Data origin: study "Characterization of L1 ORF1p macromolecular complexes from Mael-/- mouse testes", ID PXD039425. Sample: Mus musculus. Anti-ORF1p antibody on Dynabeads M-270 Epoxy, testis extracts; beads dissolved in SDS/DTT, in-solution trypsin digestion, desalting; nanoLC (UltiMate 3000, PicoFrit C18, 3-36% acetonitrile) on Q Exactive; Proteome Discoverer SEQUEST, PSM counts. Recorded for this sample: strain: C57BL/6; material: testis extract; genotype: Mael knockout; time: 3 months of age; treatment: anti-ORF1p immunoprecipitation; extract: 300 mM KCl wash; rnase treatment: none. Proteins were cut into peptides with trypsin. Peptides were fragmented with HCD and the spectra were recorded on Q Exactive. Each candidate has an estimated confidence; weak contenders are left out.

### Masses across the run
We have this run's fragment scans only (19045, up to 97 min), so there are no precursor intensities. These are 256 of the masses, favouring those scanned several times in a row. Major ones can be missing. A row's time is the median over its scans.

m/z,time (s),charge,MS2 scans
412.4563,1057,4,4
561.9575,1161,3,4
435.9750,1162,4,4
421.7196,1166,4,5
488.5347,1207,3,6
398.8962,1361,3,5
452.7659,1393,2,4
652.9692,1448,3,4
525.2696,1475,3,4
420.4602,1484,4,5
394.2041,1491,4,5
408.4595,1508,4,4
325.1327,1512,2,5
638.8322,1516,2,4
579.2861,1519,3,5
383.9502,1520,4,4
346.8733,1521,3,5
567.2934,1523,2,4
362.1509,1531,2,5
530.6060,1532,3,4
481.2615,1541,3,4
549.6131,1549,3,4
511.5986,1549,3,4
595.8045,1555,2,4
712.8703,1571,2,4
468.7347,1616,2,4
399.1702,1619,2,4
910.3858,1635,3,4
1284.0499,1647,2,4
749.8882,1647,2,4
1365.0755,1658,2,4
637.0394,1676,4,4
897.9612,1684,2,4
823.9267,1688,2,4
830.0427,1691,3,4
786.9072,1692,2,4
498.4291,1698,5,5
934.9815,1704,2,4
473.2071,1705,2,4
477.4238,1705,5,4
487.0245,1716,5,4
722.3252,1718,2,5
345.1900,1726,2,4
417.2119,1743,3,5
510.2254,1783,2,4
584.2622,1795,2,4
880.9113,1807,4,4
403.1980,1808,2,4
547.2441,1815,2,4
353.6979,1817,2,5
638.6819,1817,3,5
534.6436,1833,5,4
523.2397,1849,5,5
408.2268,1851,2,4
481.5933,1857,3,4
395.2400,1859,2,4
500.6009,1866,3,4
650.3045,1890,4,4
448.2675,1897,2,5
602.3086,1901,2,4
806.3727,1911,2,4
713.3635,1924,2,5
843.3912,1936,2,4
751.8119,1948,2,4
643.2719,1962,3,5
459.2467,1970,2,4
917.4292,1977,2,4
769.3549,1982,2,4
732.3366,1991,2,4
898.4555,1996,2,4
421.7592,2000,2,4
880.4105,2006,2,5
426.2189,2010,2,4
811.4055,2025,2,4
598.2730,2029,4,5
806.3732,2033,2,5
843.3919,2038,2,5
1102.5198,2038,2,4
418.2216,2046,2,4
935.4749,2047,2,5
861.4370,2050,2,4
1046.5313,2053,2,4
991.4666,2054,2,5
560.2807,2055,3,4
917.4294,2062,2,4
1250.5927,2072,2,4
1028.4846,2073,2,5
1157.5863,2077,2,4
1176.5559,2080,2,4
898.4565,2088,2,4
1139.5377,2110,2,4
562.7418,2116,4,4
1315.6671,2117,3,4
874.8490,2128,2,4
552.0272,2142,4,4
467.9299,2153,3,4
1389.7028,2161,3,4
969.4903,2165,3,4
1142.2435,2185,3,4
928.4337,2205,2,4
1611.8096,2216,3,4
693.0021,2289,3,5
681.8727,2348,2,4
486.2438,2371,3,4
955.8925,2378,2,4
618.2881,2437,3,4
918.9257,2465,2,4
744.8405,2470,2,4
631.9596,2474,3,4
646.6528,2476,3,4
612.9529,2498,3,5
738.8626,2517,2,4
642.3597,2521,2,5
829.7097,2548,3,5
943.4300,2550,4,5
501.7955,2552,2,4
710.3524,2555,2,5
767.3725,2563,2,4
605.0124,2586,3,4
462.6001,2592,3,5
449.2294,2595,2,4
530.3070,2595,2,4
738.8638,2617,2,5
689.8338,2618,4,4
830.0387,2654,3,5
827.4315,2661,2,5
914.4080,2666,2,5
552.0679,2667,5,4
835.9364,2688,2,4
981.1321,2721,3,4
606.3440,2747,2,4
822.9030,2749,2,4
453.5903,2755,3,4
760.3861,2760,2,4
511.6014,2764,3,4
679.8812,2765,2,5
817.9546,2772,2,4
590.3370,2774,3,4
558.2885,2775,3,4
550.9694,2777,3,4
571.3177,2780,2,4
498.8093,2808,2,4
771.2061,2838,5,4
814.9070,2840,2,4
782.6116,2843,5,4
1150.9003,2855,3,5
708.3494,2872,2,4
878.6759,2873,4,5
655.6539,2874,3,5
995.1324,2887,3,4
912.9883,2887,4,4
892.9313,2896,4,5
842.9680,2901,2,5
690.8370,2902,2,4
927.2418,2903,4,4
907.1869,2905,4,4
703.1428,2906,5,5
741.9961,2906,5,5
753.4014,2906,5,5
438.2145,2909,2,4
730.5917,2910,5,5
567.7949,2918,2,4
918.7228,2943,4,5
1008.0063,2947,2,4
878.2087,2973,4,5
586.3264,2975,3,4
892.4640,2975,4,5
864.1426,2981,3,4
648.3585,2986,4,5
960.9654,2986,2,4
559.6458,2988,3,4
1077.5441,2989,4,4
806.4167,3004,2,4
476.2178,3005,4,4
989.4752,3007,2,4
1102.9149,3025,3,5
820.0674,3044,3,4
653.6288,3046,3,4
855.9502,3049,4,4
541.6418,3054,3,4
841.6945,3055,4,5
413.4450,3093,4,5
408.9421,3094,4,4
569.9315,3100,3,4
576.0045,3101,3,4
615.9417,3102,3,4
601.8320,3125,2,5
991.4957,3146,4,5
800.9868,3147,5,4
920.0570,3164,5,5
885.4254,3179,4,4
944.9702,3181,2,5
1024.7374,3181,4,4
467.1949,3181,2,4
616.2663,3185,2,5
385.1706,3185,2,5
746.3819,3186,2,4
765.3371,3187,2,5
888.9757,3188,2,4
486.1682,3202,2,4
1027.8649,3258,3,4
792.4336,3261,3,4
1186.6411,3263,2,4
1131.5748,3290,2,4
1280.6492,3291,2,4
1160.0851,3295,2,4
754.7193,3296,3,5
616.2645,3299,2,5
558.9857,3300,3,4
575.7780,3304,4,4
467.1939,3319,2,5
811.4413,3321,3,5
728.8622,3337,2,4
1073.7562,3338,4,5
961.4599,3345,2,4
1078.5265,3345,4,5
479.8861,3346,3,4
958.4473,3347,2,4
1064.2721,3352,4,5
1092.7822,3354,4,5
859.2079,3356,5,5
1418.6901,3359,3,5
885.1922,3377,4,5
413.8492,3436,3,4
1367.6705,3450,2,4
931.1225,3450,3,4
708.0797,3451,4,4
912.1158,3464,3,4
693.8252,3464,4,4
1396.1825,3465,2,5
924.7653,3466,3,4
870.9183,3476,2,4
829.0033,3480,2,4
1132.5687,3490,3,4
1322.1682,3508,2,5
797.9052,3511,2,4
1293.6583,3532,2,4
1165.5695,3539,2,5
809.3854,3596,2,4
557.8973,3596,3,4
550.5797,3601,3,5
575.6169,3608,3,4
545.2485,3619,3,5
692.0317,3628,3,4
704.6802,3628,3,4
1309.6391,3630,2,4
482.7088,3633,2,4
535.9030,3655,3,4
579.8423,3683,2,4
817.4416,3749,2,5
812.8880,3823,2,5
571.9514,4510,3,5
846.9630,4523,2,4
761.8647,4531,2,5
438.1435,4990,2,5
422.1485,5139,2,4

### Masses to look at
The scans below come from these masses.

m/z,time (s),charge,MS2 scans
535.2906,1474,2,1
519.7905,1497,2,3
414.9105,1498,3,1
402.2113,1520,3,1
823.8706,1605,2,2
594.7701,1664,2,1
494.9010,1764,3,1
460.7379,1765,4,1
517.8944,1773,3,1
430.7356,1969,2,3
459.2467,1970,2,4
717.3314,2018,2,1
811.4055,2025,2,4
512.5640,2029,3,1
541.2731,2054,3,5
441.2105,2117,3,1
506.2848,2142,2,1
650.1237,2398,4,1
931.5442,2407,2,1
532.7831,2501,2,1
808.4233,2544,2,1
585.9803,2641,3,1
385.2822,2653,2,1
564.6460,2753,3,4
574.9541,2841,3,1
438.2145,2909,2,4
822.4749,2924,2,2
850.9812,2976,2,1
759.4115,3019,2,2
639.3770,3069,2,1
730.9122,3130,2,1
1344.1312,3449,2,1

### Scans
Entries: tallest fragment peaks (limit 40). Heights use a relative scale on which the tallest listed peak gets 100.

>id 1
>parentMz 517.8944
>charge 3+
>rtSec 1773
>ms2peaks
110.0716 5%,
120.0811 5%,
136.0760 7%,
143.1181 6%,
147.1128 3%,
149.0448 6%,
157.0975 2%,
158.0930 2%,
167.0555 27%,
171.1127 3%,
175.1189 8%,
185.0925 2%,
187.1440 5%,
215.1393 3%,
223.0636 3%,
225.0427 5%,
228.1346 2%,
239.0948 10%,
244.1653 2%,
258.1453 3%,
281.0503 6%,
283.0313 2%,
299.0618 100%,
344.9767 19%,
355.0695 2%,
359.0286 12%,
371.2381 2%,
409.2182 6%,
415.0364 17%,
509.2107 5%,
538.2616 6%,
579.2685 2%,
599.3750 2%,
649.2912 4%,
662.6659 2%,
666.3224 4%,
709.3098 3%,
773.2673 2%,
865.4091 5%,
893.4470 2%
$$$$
Identified fragments: 110.0716: immonium H, 136.0760: immonium Y, 158.0930: y1-NH3, 175.1189: y1, 409.2182: y3, 538.2616: y4, 649.2912: y5-NH3, 666.3224: y5, 773.2673: b6, 893.4470: y7
Peptide call: NEMHM[Oxidation]NIQEAYR
Estimated confidence: 0.50
Other possibilities: NEM[Oxidation]HMNIQEAYR [0.35]

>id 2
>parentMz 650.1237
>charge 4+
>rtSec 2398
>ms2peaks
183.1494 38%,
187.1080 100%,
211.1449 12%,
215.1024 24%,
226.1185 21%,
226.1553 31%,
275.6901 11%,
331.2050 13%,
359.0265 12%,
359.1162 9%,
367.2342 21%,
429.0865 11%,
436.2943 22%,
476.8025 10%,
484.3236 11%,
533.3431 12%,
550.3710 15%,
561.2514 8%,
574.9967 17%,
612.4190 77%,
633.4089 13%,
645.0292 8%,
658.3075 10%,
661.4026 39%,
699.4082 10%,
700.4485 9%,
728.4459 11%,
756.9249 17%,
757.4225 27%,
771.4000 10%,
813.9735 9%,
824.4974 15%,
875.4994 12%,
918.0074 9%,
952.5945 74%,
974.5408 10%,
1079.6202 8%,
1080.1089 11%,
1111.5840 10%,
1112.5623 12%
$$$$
Identified fragments: 183.1494: internal PL-CO, 187.1080: a2, 211.1449: internal PL, 215.1024: b2, 226.1185: internal PQ, 226.1553: internal PK, 436.2943: internal PKPL, 476.8025: y8²⁺, 533.3431: y9²⁺, 574.9967: y16³⁺, 612.4190: y5, 661.4026: internal PKPLPQ, 699.4082: y13²⁺, 756.9249: y14²⁺, 757.4225: y14²⁺ isotope, 875.4994: b8, 952.5945: y8, 974.5408: y18²⁺, 1079.6202: y20²⁺
Peptide call: DVPKPLPQPIDSSSALPKDPVLRK
Estimated confidence: 0.90
Other possibilities: n/a

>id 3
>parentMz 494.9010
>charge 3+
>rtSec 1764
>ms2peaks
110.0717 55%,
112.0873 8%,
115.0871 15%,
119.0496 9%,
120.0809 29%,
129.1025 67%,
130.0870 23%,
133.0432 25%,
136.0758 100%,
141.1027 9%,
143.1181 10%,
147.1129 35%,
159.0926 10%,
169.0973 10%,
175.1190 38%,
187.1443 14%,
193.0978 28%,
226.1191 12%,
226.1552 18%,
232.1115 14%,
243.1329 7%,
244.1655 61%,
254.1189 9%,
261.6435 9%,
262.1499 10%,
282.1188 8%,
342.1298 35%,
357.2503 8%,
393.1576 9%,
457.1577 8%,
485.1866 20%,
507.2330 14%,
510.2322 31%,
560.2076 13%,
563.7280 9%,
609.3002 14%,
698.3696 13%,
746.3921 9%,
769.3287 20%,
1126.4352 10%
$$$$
Identified fragments: 110.0717: immonium H, 129.1025: y1-H2O, 130.0870: y1-NH3, 136.0758: immonium Y, 147.1129: y1, 226.1191: b2, 226.1552: y2-H2O, 244.1655: y2, 254.1189: b5²⁺, 282.1188: internal SGH, 342.1298: internal DPE, 357.2503: y3, 393.1576: b7²⁺, 457.1577: internal DPED, 507.2330: b5, 563.7280: b10²⁺, 698.3696: y6, 1126.4352: b10
Peptide call: PQSGHYDPEDIPK
Estimated confidence: 0.99
Other possibilities: n/a

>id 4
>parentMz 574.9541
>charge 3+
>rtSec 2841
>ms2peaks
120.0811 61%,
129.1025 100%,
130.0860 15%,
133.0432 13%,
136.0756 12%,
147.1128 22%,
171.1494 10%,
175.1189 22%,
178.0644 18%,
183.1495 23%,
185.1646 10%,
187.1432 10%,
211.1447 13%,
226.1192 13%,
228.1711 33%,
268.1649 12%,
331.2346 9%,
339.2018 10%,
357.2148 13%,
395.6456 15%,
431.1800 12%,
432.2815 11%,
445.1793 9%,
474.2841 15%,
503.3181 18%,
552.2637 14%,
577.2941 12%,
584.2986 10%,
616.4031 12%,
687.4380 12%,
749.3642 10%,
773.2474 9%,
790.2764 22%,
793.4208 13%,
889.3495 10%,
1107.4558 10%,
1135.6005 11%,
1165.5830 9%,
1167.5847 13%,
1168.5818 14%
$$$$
Identified fragments: 120.0811: immonium F, 129.1025: y1-H2O, 130.0860: y1-NH3, 133.0432: a1, 147.1128: y1, 331.2346: y3, 357.2148: internal ALAT, 395.6456: b6²⁺, 432.2815: y4, 445.1793: b7²⁺, 503.3181: y5, 616.4031: y6, 687.4380: y7, 773.2474: b6-NH3, 790.2764: b6, 889.3495: b7, 1107.4558: b9
Peptide call: C[Carbamidomethyl]QDDRDVFALATAIK
Estimated confidence: 0.99
Other possibilities: n/a

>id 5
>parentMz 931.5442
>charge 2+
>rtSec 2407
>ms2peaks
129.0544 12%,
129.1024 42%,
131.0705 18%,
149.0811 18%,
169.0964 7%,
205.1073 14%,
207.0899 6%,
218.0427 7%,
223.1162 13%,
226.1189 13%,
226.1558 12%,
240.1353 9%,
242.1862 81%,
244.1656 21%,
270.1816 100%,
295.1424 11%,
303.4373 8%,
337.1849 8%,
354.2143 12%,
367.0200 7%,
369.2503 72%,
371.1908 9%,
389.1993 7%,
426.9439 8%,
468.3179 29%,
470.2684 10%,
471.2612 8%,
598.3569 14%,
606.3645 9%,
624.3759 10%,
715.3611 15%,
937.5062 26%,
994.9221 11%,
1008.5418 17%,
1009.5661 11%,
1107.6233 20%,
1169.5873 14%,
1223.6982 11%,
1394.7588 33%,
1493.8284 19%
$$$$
Identified fragments: 129.1024: a1, 226.1189: internal PQ, 226.1558: y2-H2O, 242.1862: a2, 244.1656: y2, 270.1816: b2, 354.2143: internal PQK, 369.2503: b3, 468.3179: b4, 470.2684: y4, 598.3569: y5, 624.3759: b6-H2O, 937.5062: y9, 1008.5418: y10, 1107.6233: y11, 1394.7588: y14, 1493.8284: y15
Peptide call: [Carbamidomethyl]-VLVVSSIVAGGPQKPEPK
Estimated confidence: 0.70
Other possibilities: n/a

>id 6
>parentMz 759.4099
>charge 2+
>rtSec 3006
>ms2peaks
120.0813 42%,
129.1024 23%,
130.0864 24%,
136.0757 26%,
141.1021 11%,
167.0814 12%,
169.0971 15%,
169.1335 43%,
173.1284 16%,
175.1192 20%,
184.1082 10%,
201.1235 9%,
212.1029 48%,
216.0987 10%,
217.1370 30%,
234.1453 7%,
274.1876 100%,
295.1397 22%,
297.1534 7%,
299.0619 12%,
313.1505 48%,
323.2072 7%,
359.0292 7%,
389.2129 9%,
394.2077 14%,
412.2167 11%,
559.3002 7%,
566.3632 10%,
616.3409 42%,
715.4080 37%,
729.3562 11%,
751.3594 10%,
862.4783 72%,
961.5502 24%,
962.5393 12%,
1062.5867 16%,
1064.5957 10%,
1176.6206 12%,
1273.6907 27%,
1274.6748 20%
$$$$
Identified fragments: 120.0813: immonium F, 173.1284: internal TV-CO, 175.1192: y1, 184.1082: internal PN-CO, 201.1235: internal TV, 212.1029: internal PN, 216.0987: internal NT, 217.1370: a2, 274.1876: y2, 295.1397: internal PNT-H2O, 313.1505: internal PNT, 389.2129: y3, 412.2167: internal PNTV, 616.3409: y6, 715.4080: y7, 862.4783: y8, 961.5502: y9, 1062.5867: y10, 1273.6907: y12
Peptide call: IMPNTVFVGGIDVR
Estimated confidence: 0.99
Other possibilities: n/a

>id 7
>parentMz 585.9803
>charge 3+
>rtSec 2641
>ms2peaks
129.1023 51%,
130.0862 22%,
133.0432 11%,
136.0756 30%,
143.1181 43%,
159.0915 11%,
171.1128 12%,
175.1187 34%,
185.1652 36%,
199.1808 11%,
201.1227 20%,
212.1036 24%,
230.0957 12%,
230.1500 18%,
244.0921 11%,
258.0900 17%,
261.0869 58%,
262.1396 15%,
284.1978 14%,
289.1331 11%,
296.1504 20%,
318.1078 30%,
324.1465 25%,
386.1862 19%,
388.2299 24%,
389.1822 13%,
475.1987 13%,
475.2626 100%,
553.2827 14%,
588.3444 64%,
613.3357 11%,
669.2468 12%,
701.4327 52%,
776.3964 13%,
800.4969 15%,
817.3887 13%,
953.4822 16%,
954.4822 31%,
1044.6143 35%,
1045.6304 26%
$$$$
Identified fragments: 133.0432: immonium C(cam), 175.1187: y1, 212.1036: b2, 386.1862: internal PC[Carbamidomethyl]K, 388.2299: y4, 475.2626: y5, 588.3444: y6, 701.4327: y7, 800.4969: y8, 1044.6143: y10
Peptide call: NPDPC[Carbamidomethyl]KPFVLISAAAR
Estimated confidence: 0.99
Other possibilities: n/a

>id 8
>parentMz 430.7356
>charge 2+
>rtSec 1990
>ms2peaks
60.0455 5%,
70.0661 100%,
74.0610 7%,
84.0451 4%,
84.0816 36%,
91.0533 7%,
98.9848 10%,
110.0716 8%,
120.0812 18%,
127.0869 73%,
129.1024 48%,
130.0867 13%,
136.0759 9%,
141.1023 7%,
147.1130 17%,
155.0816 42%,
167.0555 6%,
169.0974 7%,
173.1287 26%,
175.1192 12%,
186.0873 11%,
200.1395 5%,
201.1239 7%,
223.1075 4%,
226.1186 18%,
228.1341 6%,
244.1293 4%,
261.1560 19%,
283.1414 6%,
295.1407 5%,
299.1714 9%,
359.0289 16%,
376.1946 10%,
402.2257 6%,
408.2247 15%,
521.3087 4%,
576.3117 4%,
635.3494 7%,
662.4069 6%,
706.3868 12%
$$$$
Identified fragments: 70.0661: immonium P, 84.0816: immonium K-NH3, 120.0812: immonium F, 127.0869: a2, 129.1024: y1-H2O, 130.0867: y1-NH3, 141.1023: internal PA-CO, 147.1130: y1, 155.0816: b2, 169.0974: internal PA, 186.0873: internal AN, 200.1395: internal NI-CO, 226.1186: b3, 228.1341: internal NI, 244.1293: y2-NH3, 261.1560: y2, 283.1414: internal PAN, 299.1714: internal ANI, 402.2257: y7²⁺, 408.2247: y3, 521.3087: y4, 635.3494: y5, 706.3868: y6
Peptide call: GPANIFNK
Estimated confidence: 0.99
Other possibilities: n/a

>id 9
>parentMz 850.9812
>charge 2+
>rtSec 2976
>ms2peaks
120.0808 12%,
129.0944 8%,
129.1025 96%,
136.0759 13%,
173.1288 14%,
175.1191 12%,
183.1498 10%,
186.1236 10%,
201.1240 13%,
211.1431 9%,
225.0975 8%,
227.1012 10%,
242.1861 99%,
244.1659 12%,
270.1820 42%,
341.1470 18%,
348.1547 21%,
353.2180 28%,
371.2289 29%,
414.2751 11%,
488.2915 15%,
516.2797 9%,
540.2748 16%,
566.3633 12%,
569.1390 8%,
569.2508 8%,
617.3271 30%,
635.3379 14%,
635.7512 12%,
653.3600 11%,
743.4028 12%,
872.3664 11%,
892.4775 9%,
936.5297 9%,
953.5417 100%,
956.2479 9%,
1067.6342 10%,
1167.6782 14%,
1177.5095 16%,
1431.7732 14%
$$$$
Identified fragments: 129.1025: a1, 136.0759: immonium Y, 173.1288: internal IS-CO, 183.1498: internal IP-CO, 201.1240: internal IS, 211.1431: internal IP, 242.1861: a2, 244.1659: y2, 270.1820: b2, 353.2180: b3-H2O, 371.2289: b3, 414.2751: y4, 516.2797: b4-H2O, 540.2748: internal PISNQ, 617.3271: b5-H2O, 635.3379: b5, 653.3600: internal PISNQL, 743.4028: y7, 936.5297: y9-NH3, 953.5417: y9, 1167.6782: y11, 1431.7732: y13
Peptide call: [Carbamidomethyl]-VLTYTIPISNQLGPK
Estimated confidence: 0.70
Other possibilities: n/a

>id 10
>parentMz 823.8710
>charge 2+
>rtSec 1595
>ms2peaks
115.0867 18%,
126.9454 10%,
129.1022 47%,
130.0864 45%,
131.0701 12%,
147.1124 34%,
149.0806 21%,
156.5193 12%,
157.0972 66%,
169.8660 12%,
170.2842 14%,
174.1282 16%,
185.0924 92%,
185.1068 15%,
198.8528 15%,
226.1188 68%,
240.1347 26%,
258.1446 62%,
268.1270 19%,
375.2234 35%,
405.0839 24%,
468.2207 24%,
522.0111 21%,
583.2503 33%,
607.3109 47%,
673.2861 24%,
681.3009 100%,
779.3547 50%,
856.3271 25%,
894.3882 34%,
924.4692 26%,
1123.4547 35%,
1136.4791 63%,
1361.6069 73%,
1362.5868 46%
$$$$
Identified fragments: 129.1022: y1-H2O, 130.0864: y1-NH3, 147.1124: y1, 157.0972: a2, 185.0924: b2, 226.1188: internal PQ, 258.1446: a3, 268.1270: b3-H2O, 375.2234: y3, 468.2207: internal PQNQ, 583.2503: internal PQNQD, 607.3109: y5, 681.3009: y12²⁺, 779.3547: y7, 894.3882: y8, 1123.4547: b11-H2O, 1136.4791: y10, 1361.6069: y12
Peptide call: SPTPQNQDGDTMVEK
Estimated confidence: 0.99
Other possibilities: n/a

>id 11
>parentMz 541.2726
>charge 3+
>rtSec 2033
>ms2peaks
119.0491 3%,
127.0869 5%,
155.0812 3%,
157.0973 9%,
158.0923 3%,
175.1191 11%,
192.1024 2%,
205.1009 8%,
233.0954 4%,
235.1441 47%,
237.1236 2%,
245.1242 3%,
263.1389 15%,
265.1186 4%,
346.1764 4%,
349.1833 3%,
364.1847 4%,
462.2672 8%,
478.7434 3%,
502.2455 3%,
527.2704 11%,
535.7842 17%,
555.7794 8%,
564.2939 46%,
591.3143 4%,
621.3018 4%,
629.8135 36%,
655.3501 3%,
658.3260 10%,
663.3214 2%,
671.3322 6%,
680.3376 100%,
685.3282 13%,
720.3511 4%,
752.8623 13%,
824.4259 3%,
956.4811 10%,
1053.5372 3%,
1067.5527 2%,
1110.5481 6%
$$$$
Identified fragments: 127.0869: internal GP-CO, 155.0812: internal GP, 158.0923: y1-NH3, 175.1191: y1, 205.1009: internal TM-CO, 233.0954: internal TM, 235.1441: a2, 237.1236: internal YT-CO, 263.1389: b2, 265.1186: internal YT, 346.1764: b3-H2O, 349.1833: y3, 364.1847: b3, 462.2672: y4, 478.7434: y8-NH3²⁺, 527.2704: y9-NH3²⁺, 535.7842: y9²⁺, 555.7794: y10-NH3²⁺, 564.2939: y10²⁺, 591.3143: y5, 621.3018: y11-NH3²⁺, 629.8135: y11²⁺, 671.3322: y12-H2O²⁺, 680.3376: y12²⁺, 720.3511: y6, 752.8623: y13-H2O²⁺, 956.4811: y8-NH3, 1053.5372: y9-NH3, 1110.5481: y10-NH3
Peptide call: VYTMGPPREELSSR
Estimated confidence: 0.99
Other possibilities: n/a

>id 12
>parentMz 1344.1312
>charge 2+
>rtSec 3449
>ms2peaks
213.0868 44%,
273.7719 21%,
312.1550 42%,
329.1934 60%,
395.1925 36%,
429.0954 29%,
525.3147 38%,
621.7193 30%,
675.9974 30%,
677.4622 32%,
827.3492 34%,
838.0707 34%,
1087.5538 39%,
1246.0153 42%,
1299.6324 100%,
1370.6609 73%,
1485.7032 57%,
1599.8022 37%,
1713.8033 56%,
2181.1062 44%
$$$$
Identified fragments: 213.0868: internal PD, 329.1934: y3, 525.3147: y5, 1087.5538: y10, 1299.6324: y12, 1370.6609: y13, 1485.7032: b14, 1713.8033: b16
Peptide call: SGSWNLDTLDIDAPDLTSTC[Carbamidomethyl]PVPGR
Estimated confidence: 0.90
Other possibilities: n/a

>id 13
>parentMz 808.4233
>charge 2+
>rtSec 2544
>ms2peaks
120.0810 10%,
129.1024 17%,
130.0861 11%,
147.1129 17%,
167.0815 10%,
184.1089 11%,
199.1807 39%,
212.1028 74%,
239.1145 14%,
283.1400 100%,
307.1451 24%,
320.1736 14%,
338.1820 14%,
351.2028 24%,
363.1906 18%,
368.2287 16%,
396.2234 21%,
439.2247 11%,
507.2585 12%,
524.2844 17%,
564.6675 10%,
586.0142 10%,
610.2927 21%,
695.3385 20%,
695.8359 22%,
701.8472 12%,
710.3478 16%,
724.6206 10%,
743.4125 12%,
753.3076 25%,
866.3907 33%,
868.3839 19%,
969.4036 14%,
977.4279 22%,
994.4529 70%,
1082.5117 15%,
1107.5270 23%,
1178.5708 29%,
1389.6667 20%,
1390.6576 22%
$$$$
Identified fragments: 129.1024: y1-H2O, 130.0861: y1-NH3, 147.1129: y1, 199.1807: a2, 283.1400: internal PNA, 363.1906: y3, 396.2234: internal IPNA, 524.2844: internal PNAIQ, 695.3385: y12²⁺, 695.8359: y12²⁺ isotope, 753.3076: y6, 866.3907: y7, 977.4279: y8-NH3, 994.4529: y8, 1107.5270: y9, 1178.5708: y10, 1389.6667: y12
Peptide call: LIPNAIQIC[Carbamidomethyl]TESEK
Estimated confidence: 0.99
Other possibilities: n/a

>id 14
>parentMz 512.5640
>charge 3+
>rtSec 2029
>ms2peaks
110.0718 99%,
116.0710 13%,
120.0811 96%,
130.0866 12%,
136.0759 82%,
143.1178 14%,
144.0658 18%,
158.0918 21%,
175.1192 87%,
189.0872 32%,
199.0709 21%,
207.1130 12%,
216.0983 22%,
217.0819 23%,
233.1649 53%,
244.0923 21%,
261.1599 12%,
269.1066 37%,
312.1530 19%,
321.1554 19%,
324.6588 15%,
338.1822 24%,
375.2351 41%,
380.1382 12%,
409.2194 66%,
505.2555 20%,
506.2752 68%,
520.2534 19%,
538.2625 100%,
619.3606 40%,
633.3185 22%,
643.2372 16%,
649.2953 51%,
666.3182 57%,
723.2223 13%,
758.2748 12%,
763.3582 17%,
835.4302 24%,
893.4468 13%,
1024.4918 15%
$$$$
Identified fragments: 110.0718: immonium H, 136.0759: immonium Y, 158.0918: y1-NH3, 175.1192: y1, 216.0983: a2, 244.0923: b2, 269.1066: internal MH, 321.1554: y2-NH3, 324.6588: y5-H2O²⁺, 338.1822: y2, 409.2194: y3, 520.2534: y4-H2O, 538.2625: y4, 643.2372: b5, 649.2953: y5-NH3, 666.3182: y5, 893.4468: y7, 1024.4918: y8
Peptide call: NEMHMNIQEAYR
Estimated confidence: 0.99
Other possibilities: n/a

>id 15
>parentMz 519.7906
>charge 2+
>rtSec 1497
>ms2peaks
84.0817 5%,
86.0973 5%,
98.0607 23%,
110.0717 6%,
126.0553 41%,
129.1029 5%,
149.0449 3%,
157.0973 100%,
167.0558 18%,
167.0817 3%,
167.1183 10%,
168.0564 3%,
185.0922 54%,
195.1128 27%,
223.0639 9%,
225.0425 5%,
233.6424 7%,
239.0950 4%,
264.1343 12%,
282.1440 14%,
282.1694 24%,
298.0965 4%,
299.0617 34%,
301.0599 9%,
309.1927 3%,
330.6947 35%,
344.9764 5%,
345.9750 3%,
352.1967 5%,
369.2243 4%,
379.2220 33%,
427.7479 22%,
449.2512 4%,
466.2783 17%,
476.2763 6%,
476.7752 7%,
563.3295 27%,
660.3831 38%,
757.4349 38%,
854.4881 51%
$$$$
Identified fragments: 157.0973: a2, 167.0817: b2-H2O, 167.1183: internal PP-CO, 185.0922: b2, 195.1128: internal PP, 264.1343: b3-H2O, 282.1440: b3, 282.1694: y5²⁺, 330.6947: y6²⁺, 352.1967: y3-NH3, 369.2243: y3, 379.2220: y7²⁺, 427.7479: y8²⁺, 449.2512: y4-NH3, 466.2783: y4, 476.2763: y9²⁺, 563.3295: y5, 660.3831: y6, 757.4349: y7, 854.4881: y8
Peptide call: SPPPPPPPPR
Estimated confidence: 0.99
Other possibilities: n/a

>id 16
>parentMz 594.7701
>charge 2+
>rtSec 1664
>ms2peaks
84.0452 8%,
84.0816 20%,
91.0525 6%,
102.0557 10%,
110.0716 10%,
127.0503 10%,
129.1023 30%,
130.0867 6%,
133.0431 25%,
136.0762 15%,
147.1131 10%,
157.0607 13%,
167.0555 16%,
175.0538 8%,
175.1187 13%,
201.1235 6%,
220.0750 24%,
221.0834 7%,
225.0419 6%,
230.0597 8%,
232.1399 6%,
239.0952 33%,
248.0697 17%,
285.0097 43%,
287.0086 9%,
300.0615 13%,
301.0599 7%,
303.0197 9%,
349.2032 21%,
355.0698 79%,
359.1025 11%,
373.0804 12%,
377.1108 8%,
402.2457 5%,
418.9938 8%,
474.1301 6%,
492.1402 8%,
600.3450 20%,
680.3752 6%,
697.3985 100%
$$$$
Identified fragments: 84.0452: immonium E-H2O, 102.0557: immonium E, 133.0431: a1, 175.1187: y1, 220.0750: a2, 230.0597: b2-H2O, 232.1399: y2, 248.0697: b2, 349.2032: y7²⁺, 359.1025: b3-H2O, 377.1108: b3, 402.2457: y4, 474.1301: b4-H2O, 492.1402: b4, 600.3450: y6, 680.3752: y7-NH3, 697.3985: y7
Peptide call: C[Carbamidomethyl]SEDPPTGIGR
Estimated confidence: 0.99
Other possibilities: n/a

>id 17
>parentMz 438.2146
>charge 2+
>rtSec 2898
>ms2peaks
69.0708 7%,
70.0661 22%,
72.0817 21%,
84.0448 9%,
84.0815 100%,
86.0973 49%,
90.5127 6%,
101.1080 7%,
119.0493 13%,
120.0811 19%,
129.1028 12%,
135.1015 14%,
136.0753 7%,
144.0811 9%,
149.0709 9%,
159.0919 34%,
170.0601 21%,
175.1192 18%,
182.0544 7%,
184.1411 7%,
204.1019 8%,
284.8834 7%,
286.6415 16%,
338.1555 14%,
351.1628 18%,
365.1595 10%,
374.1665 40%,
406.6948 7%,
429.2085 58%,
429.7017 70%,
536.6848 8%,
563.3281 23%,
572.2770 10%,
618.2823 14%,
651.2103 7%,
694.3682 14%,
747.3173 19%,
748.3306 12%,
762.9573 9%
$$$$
Identified fragments: 84.0448: immonium E-H2O, 84.0815: immonium K-NH3, 101.1080: a1, 175.1192: y1, 286.6415: b5²⁺, 351.1628: b6²⁺, 365.1595: y6-H2O²⁺, 374.1665: y6²⁺, 429.2085: precursor-H2O²⁺, 429.7017: precursor-NH3²⁺, 572.2770: b5, 618.2823: y5, 747.3173: y6
Peptide call: KEQGEER
Estimated confidence: 0.80
Other possibilities: n/a

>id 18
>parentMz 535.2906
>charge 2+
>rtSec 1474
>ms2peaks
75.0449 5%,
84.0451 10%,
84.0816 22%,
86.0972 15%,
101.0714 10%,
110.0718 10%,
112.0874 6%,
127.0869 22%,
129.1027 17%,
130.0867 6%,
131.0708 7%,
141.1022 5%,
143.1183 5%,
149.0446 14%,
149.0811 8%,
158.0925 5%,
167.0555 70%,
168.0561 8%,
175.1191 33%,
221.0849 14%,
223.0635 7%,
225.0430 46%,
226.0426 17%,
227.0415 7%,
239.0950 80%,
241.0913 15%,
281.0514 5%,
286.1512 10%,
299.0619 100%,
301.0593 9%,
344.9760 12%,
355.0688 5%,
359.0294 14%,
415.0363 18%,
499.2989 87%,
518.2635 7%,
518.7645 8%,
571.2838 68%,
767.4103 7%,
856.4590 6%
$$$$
Identified fragments: 84.0451: immonium E-H2O, 86.0972: immonium L/I, 101.0714: immonium Q, 112.0874: immonium R-NH3, 158.0925: y1-NH3, 175.1191: y1, 286.1512: y2-NH3, 499.2989: y4, 571.2838: b4, 767.4103: b6, 856.4590: y7
Peptide call: [Carbamidomethyl]-RLEDPVQR
Estimated confidence: 0.70
Other possibilities: RLE[Carbamidomethyl]DPVQR [0.05]

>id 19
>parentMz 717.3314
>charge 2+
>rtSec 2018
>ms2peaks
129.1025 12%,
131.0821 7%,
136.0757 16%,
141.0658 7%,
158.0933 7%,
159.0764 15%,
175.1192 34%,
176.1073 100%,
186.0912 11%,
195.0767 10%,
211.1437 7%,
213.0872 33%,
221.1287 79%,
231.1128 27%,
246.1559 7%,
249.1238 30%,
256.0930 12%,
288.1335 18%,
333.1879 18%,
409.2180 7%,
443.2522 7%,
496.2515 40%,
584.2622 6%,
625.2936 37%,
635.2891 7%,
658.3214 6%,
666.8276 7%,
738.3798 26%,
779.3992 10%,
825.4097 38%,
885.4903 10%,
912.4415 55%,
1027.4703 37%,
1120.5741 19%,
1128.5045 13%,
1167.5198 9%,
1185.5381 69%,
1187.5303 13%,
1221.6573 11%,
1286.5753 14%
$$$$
Identified fragments: 131.0821: internal TG-CO, 136.0757: immonium Y, 141.0658: internal TG-H2O, 158.0933: y1-NH3, 159.0764: internal TG, 175.1192: y1, 221.1287: a2, 231.1128: b2-H2O, 246.1559: y2, 249.1238: b2, 288.1335: b3-H2O, 333.1879: y3, 496.2515: y4, 584.2622: y11-H2O²⁺, 625.2936: y5, 635.2891: y12-NH3²⁺, 738.3798: y6, 825.4097: y7, 912.4415: y8, 1027.4703: y9, 1167.5198: y11-H2O, 1185.5381: y11, 1286.5753: y12
Peptide call: FTGTDSSIEYSAR
Estimated confidence: 0.99
Other possibilities: n/a

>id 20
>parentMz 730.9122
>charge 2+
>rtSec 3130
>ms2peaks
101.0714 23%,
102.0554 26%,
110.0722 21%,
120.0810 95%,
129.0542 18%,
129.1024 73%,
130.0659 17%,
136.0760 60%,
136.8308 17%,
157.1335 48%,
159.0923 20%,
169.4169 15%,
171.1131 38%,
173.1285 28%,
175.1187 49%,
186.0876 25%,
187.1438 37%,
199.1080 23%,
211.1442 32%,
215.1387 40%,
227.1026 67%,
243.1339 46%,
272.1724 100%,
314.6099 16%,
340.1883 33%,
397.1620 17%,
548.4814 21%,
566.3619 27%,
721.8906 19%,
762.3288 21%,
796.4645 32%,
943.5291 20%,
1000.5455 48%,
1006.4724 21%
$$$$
Identified fragments: -
Peptide call: unassigned

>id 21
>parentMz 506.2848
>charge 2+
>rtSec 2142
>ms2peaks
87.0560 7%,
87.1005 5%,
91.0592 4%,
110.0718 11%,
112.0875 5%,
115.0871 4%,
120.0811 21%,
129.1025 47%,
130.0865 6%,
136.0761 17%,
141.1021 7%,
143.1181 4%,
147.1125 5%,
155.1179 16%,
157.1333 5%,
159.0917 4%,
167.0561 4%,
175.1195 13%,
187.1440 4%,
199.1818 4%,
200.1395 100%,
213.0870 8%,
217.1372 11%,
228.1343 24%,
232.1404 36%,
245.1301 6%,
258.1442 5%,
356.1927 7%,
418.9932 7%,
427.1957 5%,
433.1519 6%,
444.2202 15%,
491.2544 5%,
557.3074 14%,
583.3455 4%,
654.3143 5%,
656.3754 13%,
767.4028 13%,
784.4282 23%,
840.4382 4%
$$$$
Identified fragments: 87.0560: a1, 112.0875: immonium R-NH3, 175.1195: y1, 200.1395: a2, 213.0870: internal PD, 228.1343: b2, 232.1404: y2, 356.1927: b3, 427.1957: y4-NH3, 444.2202: y4, 557.3074: y5, 656.3754: y6, 767.4028: y7-NH3, 784.4282: y7
Peptide call: [Carbamidomethyl]-GIQVLPDGR
Estimated confidence: 0.70
Other possibilities: n/a

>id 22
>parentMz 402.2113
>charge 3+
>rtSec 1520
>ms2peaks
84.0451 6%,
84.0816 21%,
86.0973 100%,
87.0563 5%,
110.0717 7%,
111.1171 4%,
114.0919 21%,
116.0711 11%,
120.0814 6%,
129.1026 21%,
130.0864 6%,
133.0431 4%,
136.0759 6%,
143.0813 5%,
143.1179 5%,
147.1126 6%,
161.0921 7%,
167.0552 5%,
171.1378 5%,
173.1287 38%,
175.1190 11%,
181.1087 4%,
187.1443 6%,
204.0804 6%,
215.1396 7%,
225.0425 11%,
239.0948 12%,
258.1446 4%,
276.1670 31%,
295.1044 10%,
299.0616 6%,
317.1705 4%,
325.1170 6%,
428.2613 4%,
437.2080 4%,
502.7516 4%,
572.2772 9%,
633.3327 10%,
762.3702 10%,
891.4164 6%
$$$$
Identified fragments: 84.0451: immonium E-H2O, 84.0816: immonium K-NH3, 86.0973: immonium L/I, 173.1287: a2, 175.1190: y1, 276.1670: y2, 317.1705: y6²⁺, 437.2080: y8-H2O²⁺, 502.7516: y9²⁺, 633.3327: y6, 762.3702: y7, 891.4164: y8
Peptide call: LSLEEGGKDTR
Estimated confidence: 0.99
Other possibilities: n/a

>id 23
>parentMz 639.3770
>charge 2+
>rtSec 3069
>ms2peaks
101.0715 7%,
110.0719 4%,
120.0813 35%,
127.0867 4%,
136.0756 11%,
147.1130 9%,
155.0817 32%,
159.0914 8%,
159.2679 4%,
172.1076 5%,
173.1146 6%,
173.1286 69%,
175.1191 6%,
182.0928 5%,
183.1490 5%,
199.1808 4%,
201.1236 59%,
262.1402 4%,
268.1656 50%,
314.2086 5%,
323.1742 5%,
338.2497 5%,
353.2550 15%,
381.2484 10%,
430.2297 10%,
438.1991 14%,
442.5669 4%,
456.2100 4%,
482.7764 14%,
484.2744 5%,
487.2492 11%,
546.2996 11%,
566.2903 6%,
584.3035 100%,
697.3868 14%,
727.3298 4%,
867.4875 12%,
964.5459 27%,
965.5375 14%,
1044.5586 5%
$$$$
Identified fragments: 127.0867: internal PG-CO, 147.1130: y1, 155.0817: internal PG, 173.1286: a2, 201.1236: b2, 262.1402: y2, 268.1656: internal LPG, 314.2086: b3, 323.1742: internal PGPA, 381.2484: internal LLPG, 430.2297: y4, 438.1991: internal PGPAD, 482.7764: y10²⁺, 487.2492: y5, 566.2903: y6-H2O, 584.3035: y6, 697.3868: y7, 867.4875: y9, 964.5459: y10
Peptide call: SLLPGLLPGPADK
Estimated confidence: 0.99
Other possibilities: n/a

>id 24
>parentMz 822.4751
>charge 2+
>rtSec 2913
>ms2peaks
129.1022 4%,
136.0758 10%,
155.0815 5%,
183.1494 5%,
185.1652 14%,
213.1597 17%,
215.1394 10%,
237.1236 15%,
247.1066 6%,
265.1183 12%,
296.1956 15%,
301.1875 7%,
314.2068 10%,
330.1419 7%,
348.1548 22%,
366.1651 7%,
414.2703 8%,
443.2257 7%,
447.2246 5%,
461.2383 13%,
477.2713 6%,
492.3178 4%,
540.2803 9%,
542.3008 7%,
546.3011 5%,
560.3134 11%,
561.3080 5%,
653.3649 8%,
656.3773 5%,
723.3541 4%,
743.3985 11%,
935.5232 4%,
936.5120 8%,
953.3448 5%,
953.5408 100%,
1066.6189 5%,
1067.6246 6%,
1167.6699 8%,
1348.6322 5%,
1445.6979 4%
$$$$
Identified fragments: 129.1022: y1-H2O, 136.0758: immonium Y, 155.0815: internal GP, 185.1652: a2, 213.1597: b2, 215.1394: internal LT, 237.1236: internal TY-CO, 247.1066: internal TY-H2O, 265.1183: internal TY, 296.1956: b3-H2O, 301.1875: y3, 314.2068: b3, 330.1419: internal SNQ, 348.1548: internal TYT-H2O, 366.1651: internal TYT, 414.2703: y4, 443.2257: internal ISNQ, 477.2713: b4, 540.2803: internal PISNQ, 560.3134: b5-H2O, 653.3649: internal PISNQL, 656.3773: y6, 743.3985: y7, 935.5232: y9-H2O, 936.5120: y9-NH3, 953.5408: y9, 1066.6189: y10, 1067.6246: y10 isotope, 1167.6699: y11
Peptide call: VLTYTIPISNQLGPK
Estimated confidence: 0.99
Other possibilities: n/a

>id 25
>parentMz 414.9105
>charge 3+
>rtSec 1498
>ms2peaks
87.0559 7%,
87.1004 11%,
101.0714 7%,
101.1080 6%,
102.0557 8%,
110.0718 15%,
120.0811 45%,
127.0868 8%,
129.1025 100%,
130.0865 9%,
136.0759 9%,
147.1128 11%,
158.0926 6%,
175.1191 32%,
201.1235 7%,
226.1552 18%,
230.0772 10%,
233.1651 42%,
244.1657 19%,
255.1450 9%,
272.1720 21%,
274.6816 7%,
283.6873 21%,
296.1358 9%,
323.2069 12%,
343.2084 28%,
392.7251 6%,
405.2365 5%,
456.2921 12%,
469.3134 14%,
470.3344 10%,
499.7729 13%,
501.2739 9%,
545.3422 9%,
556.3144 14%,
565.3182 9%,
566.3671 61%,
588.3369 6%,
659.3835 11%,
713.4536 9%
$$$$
Identified fragments: 87.0559: immonium N, 101.1080: immonium K, 102.0557: immonium E, 129.1025: y1-H2O, 130.0865: y1-NH3, 147.1128: y1, 501.2739: y8²⁺, 545.3422: y4, 556.3144: y9-H2O²⁺, 565.3182: y9²⁺, 659.3835: y5
Peptide call: LKNDLNELRK
Estimated confidence: 0.90
Other possibilities: n/a

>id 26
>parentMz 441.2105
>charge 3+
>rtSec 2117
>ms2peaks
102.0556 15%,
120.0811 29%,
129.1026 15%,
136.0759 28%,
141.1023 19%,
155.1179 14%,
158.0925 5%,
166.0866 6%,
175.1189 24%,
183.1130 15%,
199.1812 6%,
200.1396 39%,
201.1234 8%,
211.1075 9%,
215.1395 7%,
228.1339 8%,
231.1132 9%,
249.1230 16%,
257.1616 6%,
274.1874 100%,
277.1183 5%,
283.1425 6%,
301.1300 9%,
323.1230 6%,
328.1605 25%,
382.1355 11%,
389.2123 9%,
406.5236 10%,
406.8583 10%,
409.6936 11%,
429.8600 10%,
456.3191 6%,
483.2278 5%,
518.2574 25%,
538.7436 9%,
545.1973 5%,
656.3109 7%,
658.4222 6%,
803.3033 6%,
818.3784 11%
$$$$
Identified fragments: 102.0556: immonium E, 120.0811: immonium F, 136.0759: immonium Y, 158.0925: y1-NH3, 175.1189: y1, 200.1396: a2, 211.1075: b2-NH3, 228.1339: b2, 249.1230: internal EF-CO, 257.1616: y2-NH3, 274.1874: y2, 277.1183: internal EF, 301.1300: internal YH, 328.1605: y5²⁺, 382.1355: internal HED, 389.2123: y3, 409.6936: y6²⁺, 483.2278: y7²⁺, 518.2574: y4, 538.7436: y8-H2O²⁺, 545.1973: internal YHED, 818.3784: y6
Peptide call: NLEFYHEDVR
Estimated confidence: 0.99
Other possibilities: n/a

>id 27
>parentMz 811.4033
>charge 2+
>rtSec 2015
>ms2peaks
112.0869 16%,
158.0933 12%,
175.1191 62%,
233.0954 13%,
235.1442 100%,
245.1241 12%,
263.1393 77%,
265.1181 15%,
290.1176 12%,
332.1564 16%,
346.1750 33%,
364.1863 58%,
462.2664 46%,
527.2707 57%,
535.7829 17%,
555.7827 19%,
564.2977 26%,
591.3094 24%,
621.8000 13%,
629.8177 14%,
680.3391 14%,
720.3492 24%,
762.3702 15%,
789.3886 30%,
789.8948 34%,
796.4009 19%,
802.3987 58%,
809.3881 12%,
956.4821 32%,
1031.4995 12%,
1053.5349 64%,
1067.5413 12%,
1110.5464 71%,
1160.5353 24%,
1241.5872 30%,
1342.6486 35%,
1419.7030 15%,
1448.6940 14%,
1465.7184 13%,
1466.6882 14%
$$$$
Same neutral mass as scan 11, in a different charge state and at about the same time. Recurring here: scan 11's y1, y4, y5, y6, y9²⁺, y10²⁺, y11²⁺ and y12²⁺.
Identified fragments: 112.0869: immonium R-NH3, 158.0933: y1-NH3, 175.1191: y1, 233.0954: internal TM, 235.1442: a2, 263.1393: b2, 265.1181: internal YT, 290.1176: internal TMG, 332.1564: y3-NH3, 346.1750: b3-H2O, 364.1863: b3, 462.2664: y4, 527.2707: y9-NH3²⁺, 535.7829: y9²⁺, 555.7827: y10-NH3²⁺, 564.2977: y10²⁺, 591.3094: y5, 629.8177: y11²⁺, 680.3391: y12²⁺, 720.3492: y6, 802.3987: precursor-H2O²⁺, 956.4821: y8-NH3, 1031.4995: b9, 1053.5349: y9-NH3, 1110.5464: y10-NH3, 1160.5353: b10, 1241.5872: y11-NH3, 1342.6486: b12-H2O
Peptide call: VYTMGPPREELSSR
Estimated confidence: 0.99
Other possibilities: n/a

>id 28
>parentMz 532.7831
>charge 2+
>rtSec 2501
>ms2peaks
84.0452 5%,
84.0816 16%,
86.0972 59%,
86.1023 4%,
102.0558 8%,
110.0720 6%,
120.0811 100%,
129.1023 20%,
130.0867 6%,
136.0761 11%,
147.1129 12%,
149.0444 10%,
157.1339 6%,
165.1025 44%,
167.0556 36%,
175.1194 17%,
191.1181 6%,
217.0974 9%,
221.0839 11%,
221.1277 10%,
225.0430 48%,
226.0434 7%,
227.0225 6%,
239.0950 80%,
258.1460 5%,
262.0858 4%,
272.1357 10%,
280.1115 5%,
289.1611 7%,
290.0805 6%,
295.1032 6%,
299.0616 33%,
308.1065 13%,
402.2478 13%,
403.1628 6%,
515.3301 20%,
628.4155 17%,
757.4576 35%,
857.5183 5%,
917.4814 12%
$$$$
Identified fragments: 84.0452: immonium E-H2O, 86.0972: immonium L/I, 102.0558: immonium E, 120.0811: immonium F, 175.1194: y1, 262.0858: internal C[Carbamidomethyl]E-CO, 272.1357: y2-NH3, 280.1115: a2, 289.1611: y2, 290.0805: internal C[Carbamidomethyl]E, 308.1065: b2, 402.2478: y3, 403.1628: internal C[Carbamidomethyl]EL, 515.3301: y4, 628.4155: y5, 757.4576: y6, 917.4814: y7
Peptide call: FC[Carbamidomethyl]ELLINR
Estimated confidence: 0.99
Other possibilities: n/a

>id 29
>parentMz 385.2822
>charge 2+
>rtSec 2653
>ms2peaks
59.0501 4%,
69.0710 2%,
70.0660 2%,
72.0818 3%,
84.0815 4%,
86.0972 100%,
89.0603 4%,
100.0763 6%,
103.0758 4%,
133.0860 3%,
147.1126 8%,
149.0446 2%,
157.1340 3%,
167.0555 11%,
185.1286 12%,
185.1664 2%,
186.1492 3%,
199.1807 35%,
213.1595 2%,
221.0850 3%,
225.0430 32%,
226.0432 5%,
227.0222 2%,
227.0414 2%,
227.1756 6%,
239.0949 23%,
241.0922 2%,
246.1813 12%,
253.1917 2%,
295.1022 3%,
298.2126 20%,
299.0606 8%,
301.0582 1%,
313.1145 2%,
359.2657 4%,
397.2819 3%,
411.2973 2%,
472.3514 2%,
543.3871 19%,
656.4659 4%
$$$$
Identified fragments: 72.0818: immonium V, 84.0815: immonium K-NH3, 86.0972: immonium L/I, 147.1126: y1, 157.1340: internal IA-CO, 185.1286: internal IA, 185.1664: internal LV-CO, 199.1807: a2, 213.1595: internal LV, 227.1756: b2, 246.1813: y2, 298.2126: b3, 359.2657: y3, 397.2819: internal ALLV, 411.2973: b4, 472.3514: y4, 543.3871: y5, 656.4659: y6
Peptide call: LIALLVK
Estimated confidence: 0.99
Other possibilities: n/a

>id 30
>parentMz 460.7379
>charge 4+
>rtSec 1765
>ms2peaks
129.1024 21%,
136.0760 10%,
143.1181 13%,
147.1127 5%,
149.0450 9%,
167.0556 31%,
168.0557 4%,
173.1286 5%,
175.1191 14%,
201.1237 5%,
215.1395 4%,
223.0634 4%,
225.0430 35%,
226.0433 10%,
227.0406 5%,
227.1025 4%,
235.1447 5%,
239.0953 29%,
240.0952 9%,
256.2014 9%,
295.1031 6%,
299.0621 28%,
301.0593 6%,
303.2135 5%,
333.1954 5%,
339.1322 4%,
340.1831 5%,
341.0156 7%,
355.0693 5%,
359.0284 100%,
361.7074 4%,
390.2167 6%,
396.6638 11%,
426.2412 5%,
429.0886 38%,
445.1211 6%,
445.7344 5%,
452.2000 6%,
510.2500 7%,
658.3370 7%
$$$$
Identified fragments: 136.0760: immonium Y, 175.1191: y1, 303.2135: y2, 333.1954: y5²⁺, 340.1831: b3, 361.7074: y6²⁺, 390.2167: y7²⁺, 445.7344: y8-H2O²⁺, 510.2500: y9-NH3²⁺
Peptide call: LPEYTLSQEGGPAH[Carbamidomethyl]KR
Estimated confidence: 0.30
Other possibilities: [Carbamidomethyl]-LPEYTLSQEGGPAHKR [0.05]

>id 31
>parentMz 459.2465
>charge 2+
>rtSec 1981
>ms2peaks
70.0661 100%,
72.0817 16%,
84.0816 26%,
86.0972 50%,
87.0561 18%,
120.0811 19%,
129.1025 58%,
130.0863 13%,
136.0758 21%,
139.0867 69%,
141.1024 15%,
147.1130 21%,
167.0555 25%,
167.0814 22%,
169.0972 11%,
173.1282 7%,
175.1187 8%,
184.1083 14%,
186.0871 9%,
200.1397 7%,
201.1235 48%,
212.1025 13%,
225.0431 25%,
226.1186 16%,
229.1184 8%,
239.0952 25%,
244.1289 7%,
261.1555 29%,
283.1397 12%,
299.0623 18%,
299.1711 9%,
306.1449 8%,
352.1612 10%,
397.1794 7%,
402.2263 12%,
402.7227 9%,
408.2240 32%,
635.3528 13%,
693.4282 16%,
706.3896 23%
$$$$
Compared with scan 8, this peptide measures about 57.02 Da heavier. Recurring here: that scan's y1, y2, y3, y5, y6 and y7²⁺. Moved by the same mass: that scan's b2 to 212.1025, b3 to 283.1397.
Identified fragments: 70.0661: immonium P, 84.0816: immonium K-NH3, 86.0972: immonium L/I, 87.0561: a1, 120.0811: immonium F, 129.1025: y1-H2O, 130.0863: y1-NH3, 141.1024: internal PA-CO, 147.1130: y1, 169.0972: internal PA, 184.1083: a2, 186.0871: internal AN, 212.1025: b2, 244.1289: y2-NH3, 261.1555: y2, 283.1397: b3, 299.1711: internal ANI, 397.1794: b4, 402.2263: y7²⁺, 408.2240: y3, 635.3528: y5, 706.3896: y6
Peptide call: [Carbamidomethyl]-GPANIFNK
Estimated confidence: 0.85
Other possibilities: n/a

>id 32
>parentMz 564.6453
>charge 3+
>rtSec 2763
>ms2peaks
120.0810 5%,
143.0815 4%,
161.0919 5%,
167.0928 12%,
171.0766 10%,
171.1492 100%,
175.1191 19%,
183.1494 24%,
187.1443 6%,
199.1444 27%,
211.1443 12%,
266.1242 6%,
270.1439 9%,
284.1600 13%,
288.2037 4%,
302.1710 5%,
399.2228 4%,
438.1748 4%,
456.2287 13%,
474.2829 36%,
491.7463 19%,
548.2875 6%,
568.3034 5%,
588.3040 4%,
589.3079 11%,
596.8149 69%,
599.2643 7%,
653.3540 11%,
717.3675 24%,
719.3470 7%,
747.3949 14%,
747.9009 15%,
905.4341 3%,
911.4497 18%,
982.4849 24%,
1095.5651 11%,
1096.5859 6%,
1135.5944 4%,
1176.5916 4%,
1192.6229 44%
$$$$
Identified fragments: -
Peptide call: unknown

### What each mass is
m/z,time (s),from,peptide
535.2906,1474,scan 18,[Carbamidomethyl]-RLEDPVQR (uncertain)
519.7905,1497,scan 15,SPPPPPPPPR
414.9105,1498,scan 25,LKNDLNELRK
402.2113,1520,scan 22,LSLEEGGKDTR
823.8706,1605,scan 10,SPTPQNQDGDTMVEK
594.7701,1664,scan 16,C[Carbamidomethyl]SEDPPTGIGR
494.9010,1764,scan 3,PQSGHYDPEDIPK
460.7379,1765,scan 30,LPEYTLSQEGGPAH[Carbamidomethyl]KR (only a guess)
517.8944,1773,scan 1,NEMHM[Oxidation]NIQEAYR (site uncertain)
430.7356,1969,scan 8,GPANIFNK
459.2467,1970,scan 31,[Carbamidomethyl]-GPANIFNK
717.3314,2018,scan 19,FTGTDSSIEYSAR
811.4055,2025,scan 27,VYTMGPPREELSSR
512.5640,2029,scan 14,NEMHMNIQEAYR
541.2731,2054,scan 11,VYTMGPPREELSSR
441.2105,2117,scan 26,NLEFYHEDVR
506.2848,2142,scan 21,[Carbamidomethyl]-GIQVLPDGR (uncertain)
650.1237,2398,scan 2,DVPKPLPQPIDSSSALPKDPVLRK
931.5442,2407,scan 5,[Carbamidomethyl]-VLVVSSIVAGGPQKPEPK (uncertain)
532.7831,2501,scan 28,FC[Carbamidomethyl]ELLINR
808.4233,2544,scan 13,LIPNAIQIC[Carbamidomethyl]TESEK
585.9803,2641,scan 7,NPDPC[Carbamidomethyl]KPFVLISAAAR
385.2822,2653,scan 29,LIALLVK
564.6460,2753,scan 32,unassigned
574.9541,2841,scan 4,C[Carbamidomethyl]QDDRDVFALATAIK
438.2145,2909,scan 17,KEQGEER (uncertain)
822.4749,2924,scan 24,VLTYTIPISNQLGPK
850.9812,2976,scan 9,[Carbamidomethyl]-VLTYTIPISNQLGPK (uncertain)
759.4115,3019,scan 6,IMPNTVFVGGIDVR
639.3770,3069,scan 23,SLLPGLLPGPADK
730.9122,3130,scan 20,unassigned
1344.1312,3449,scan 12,SGSWNLDTLDIDAPDLTSTC[Carbamidomethyl]PVPGR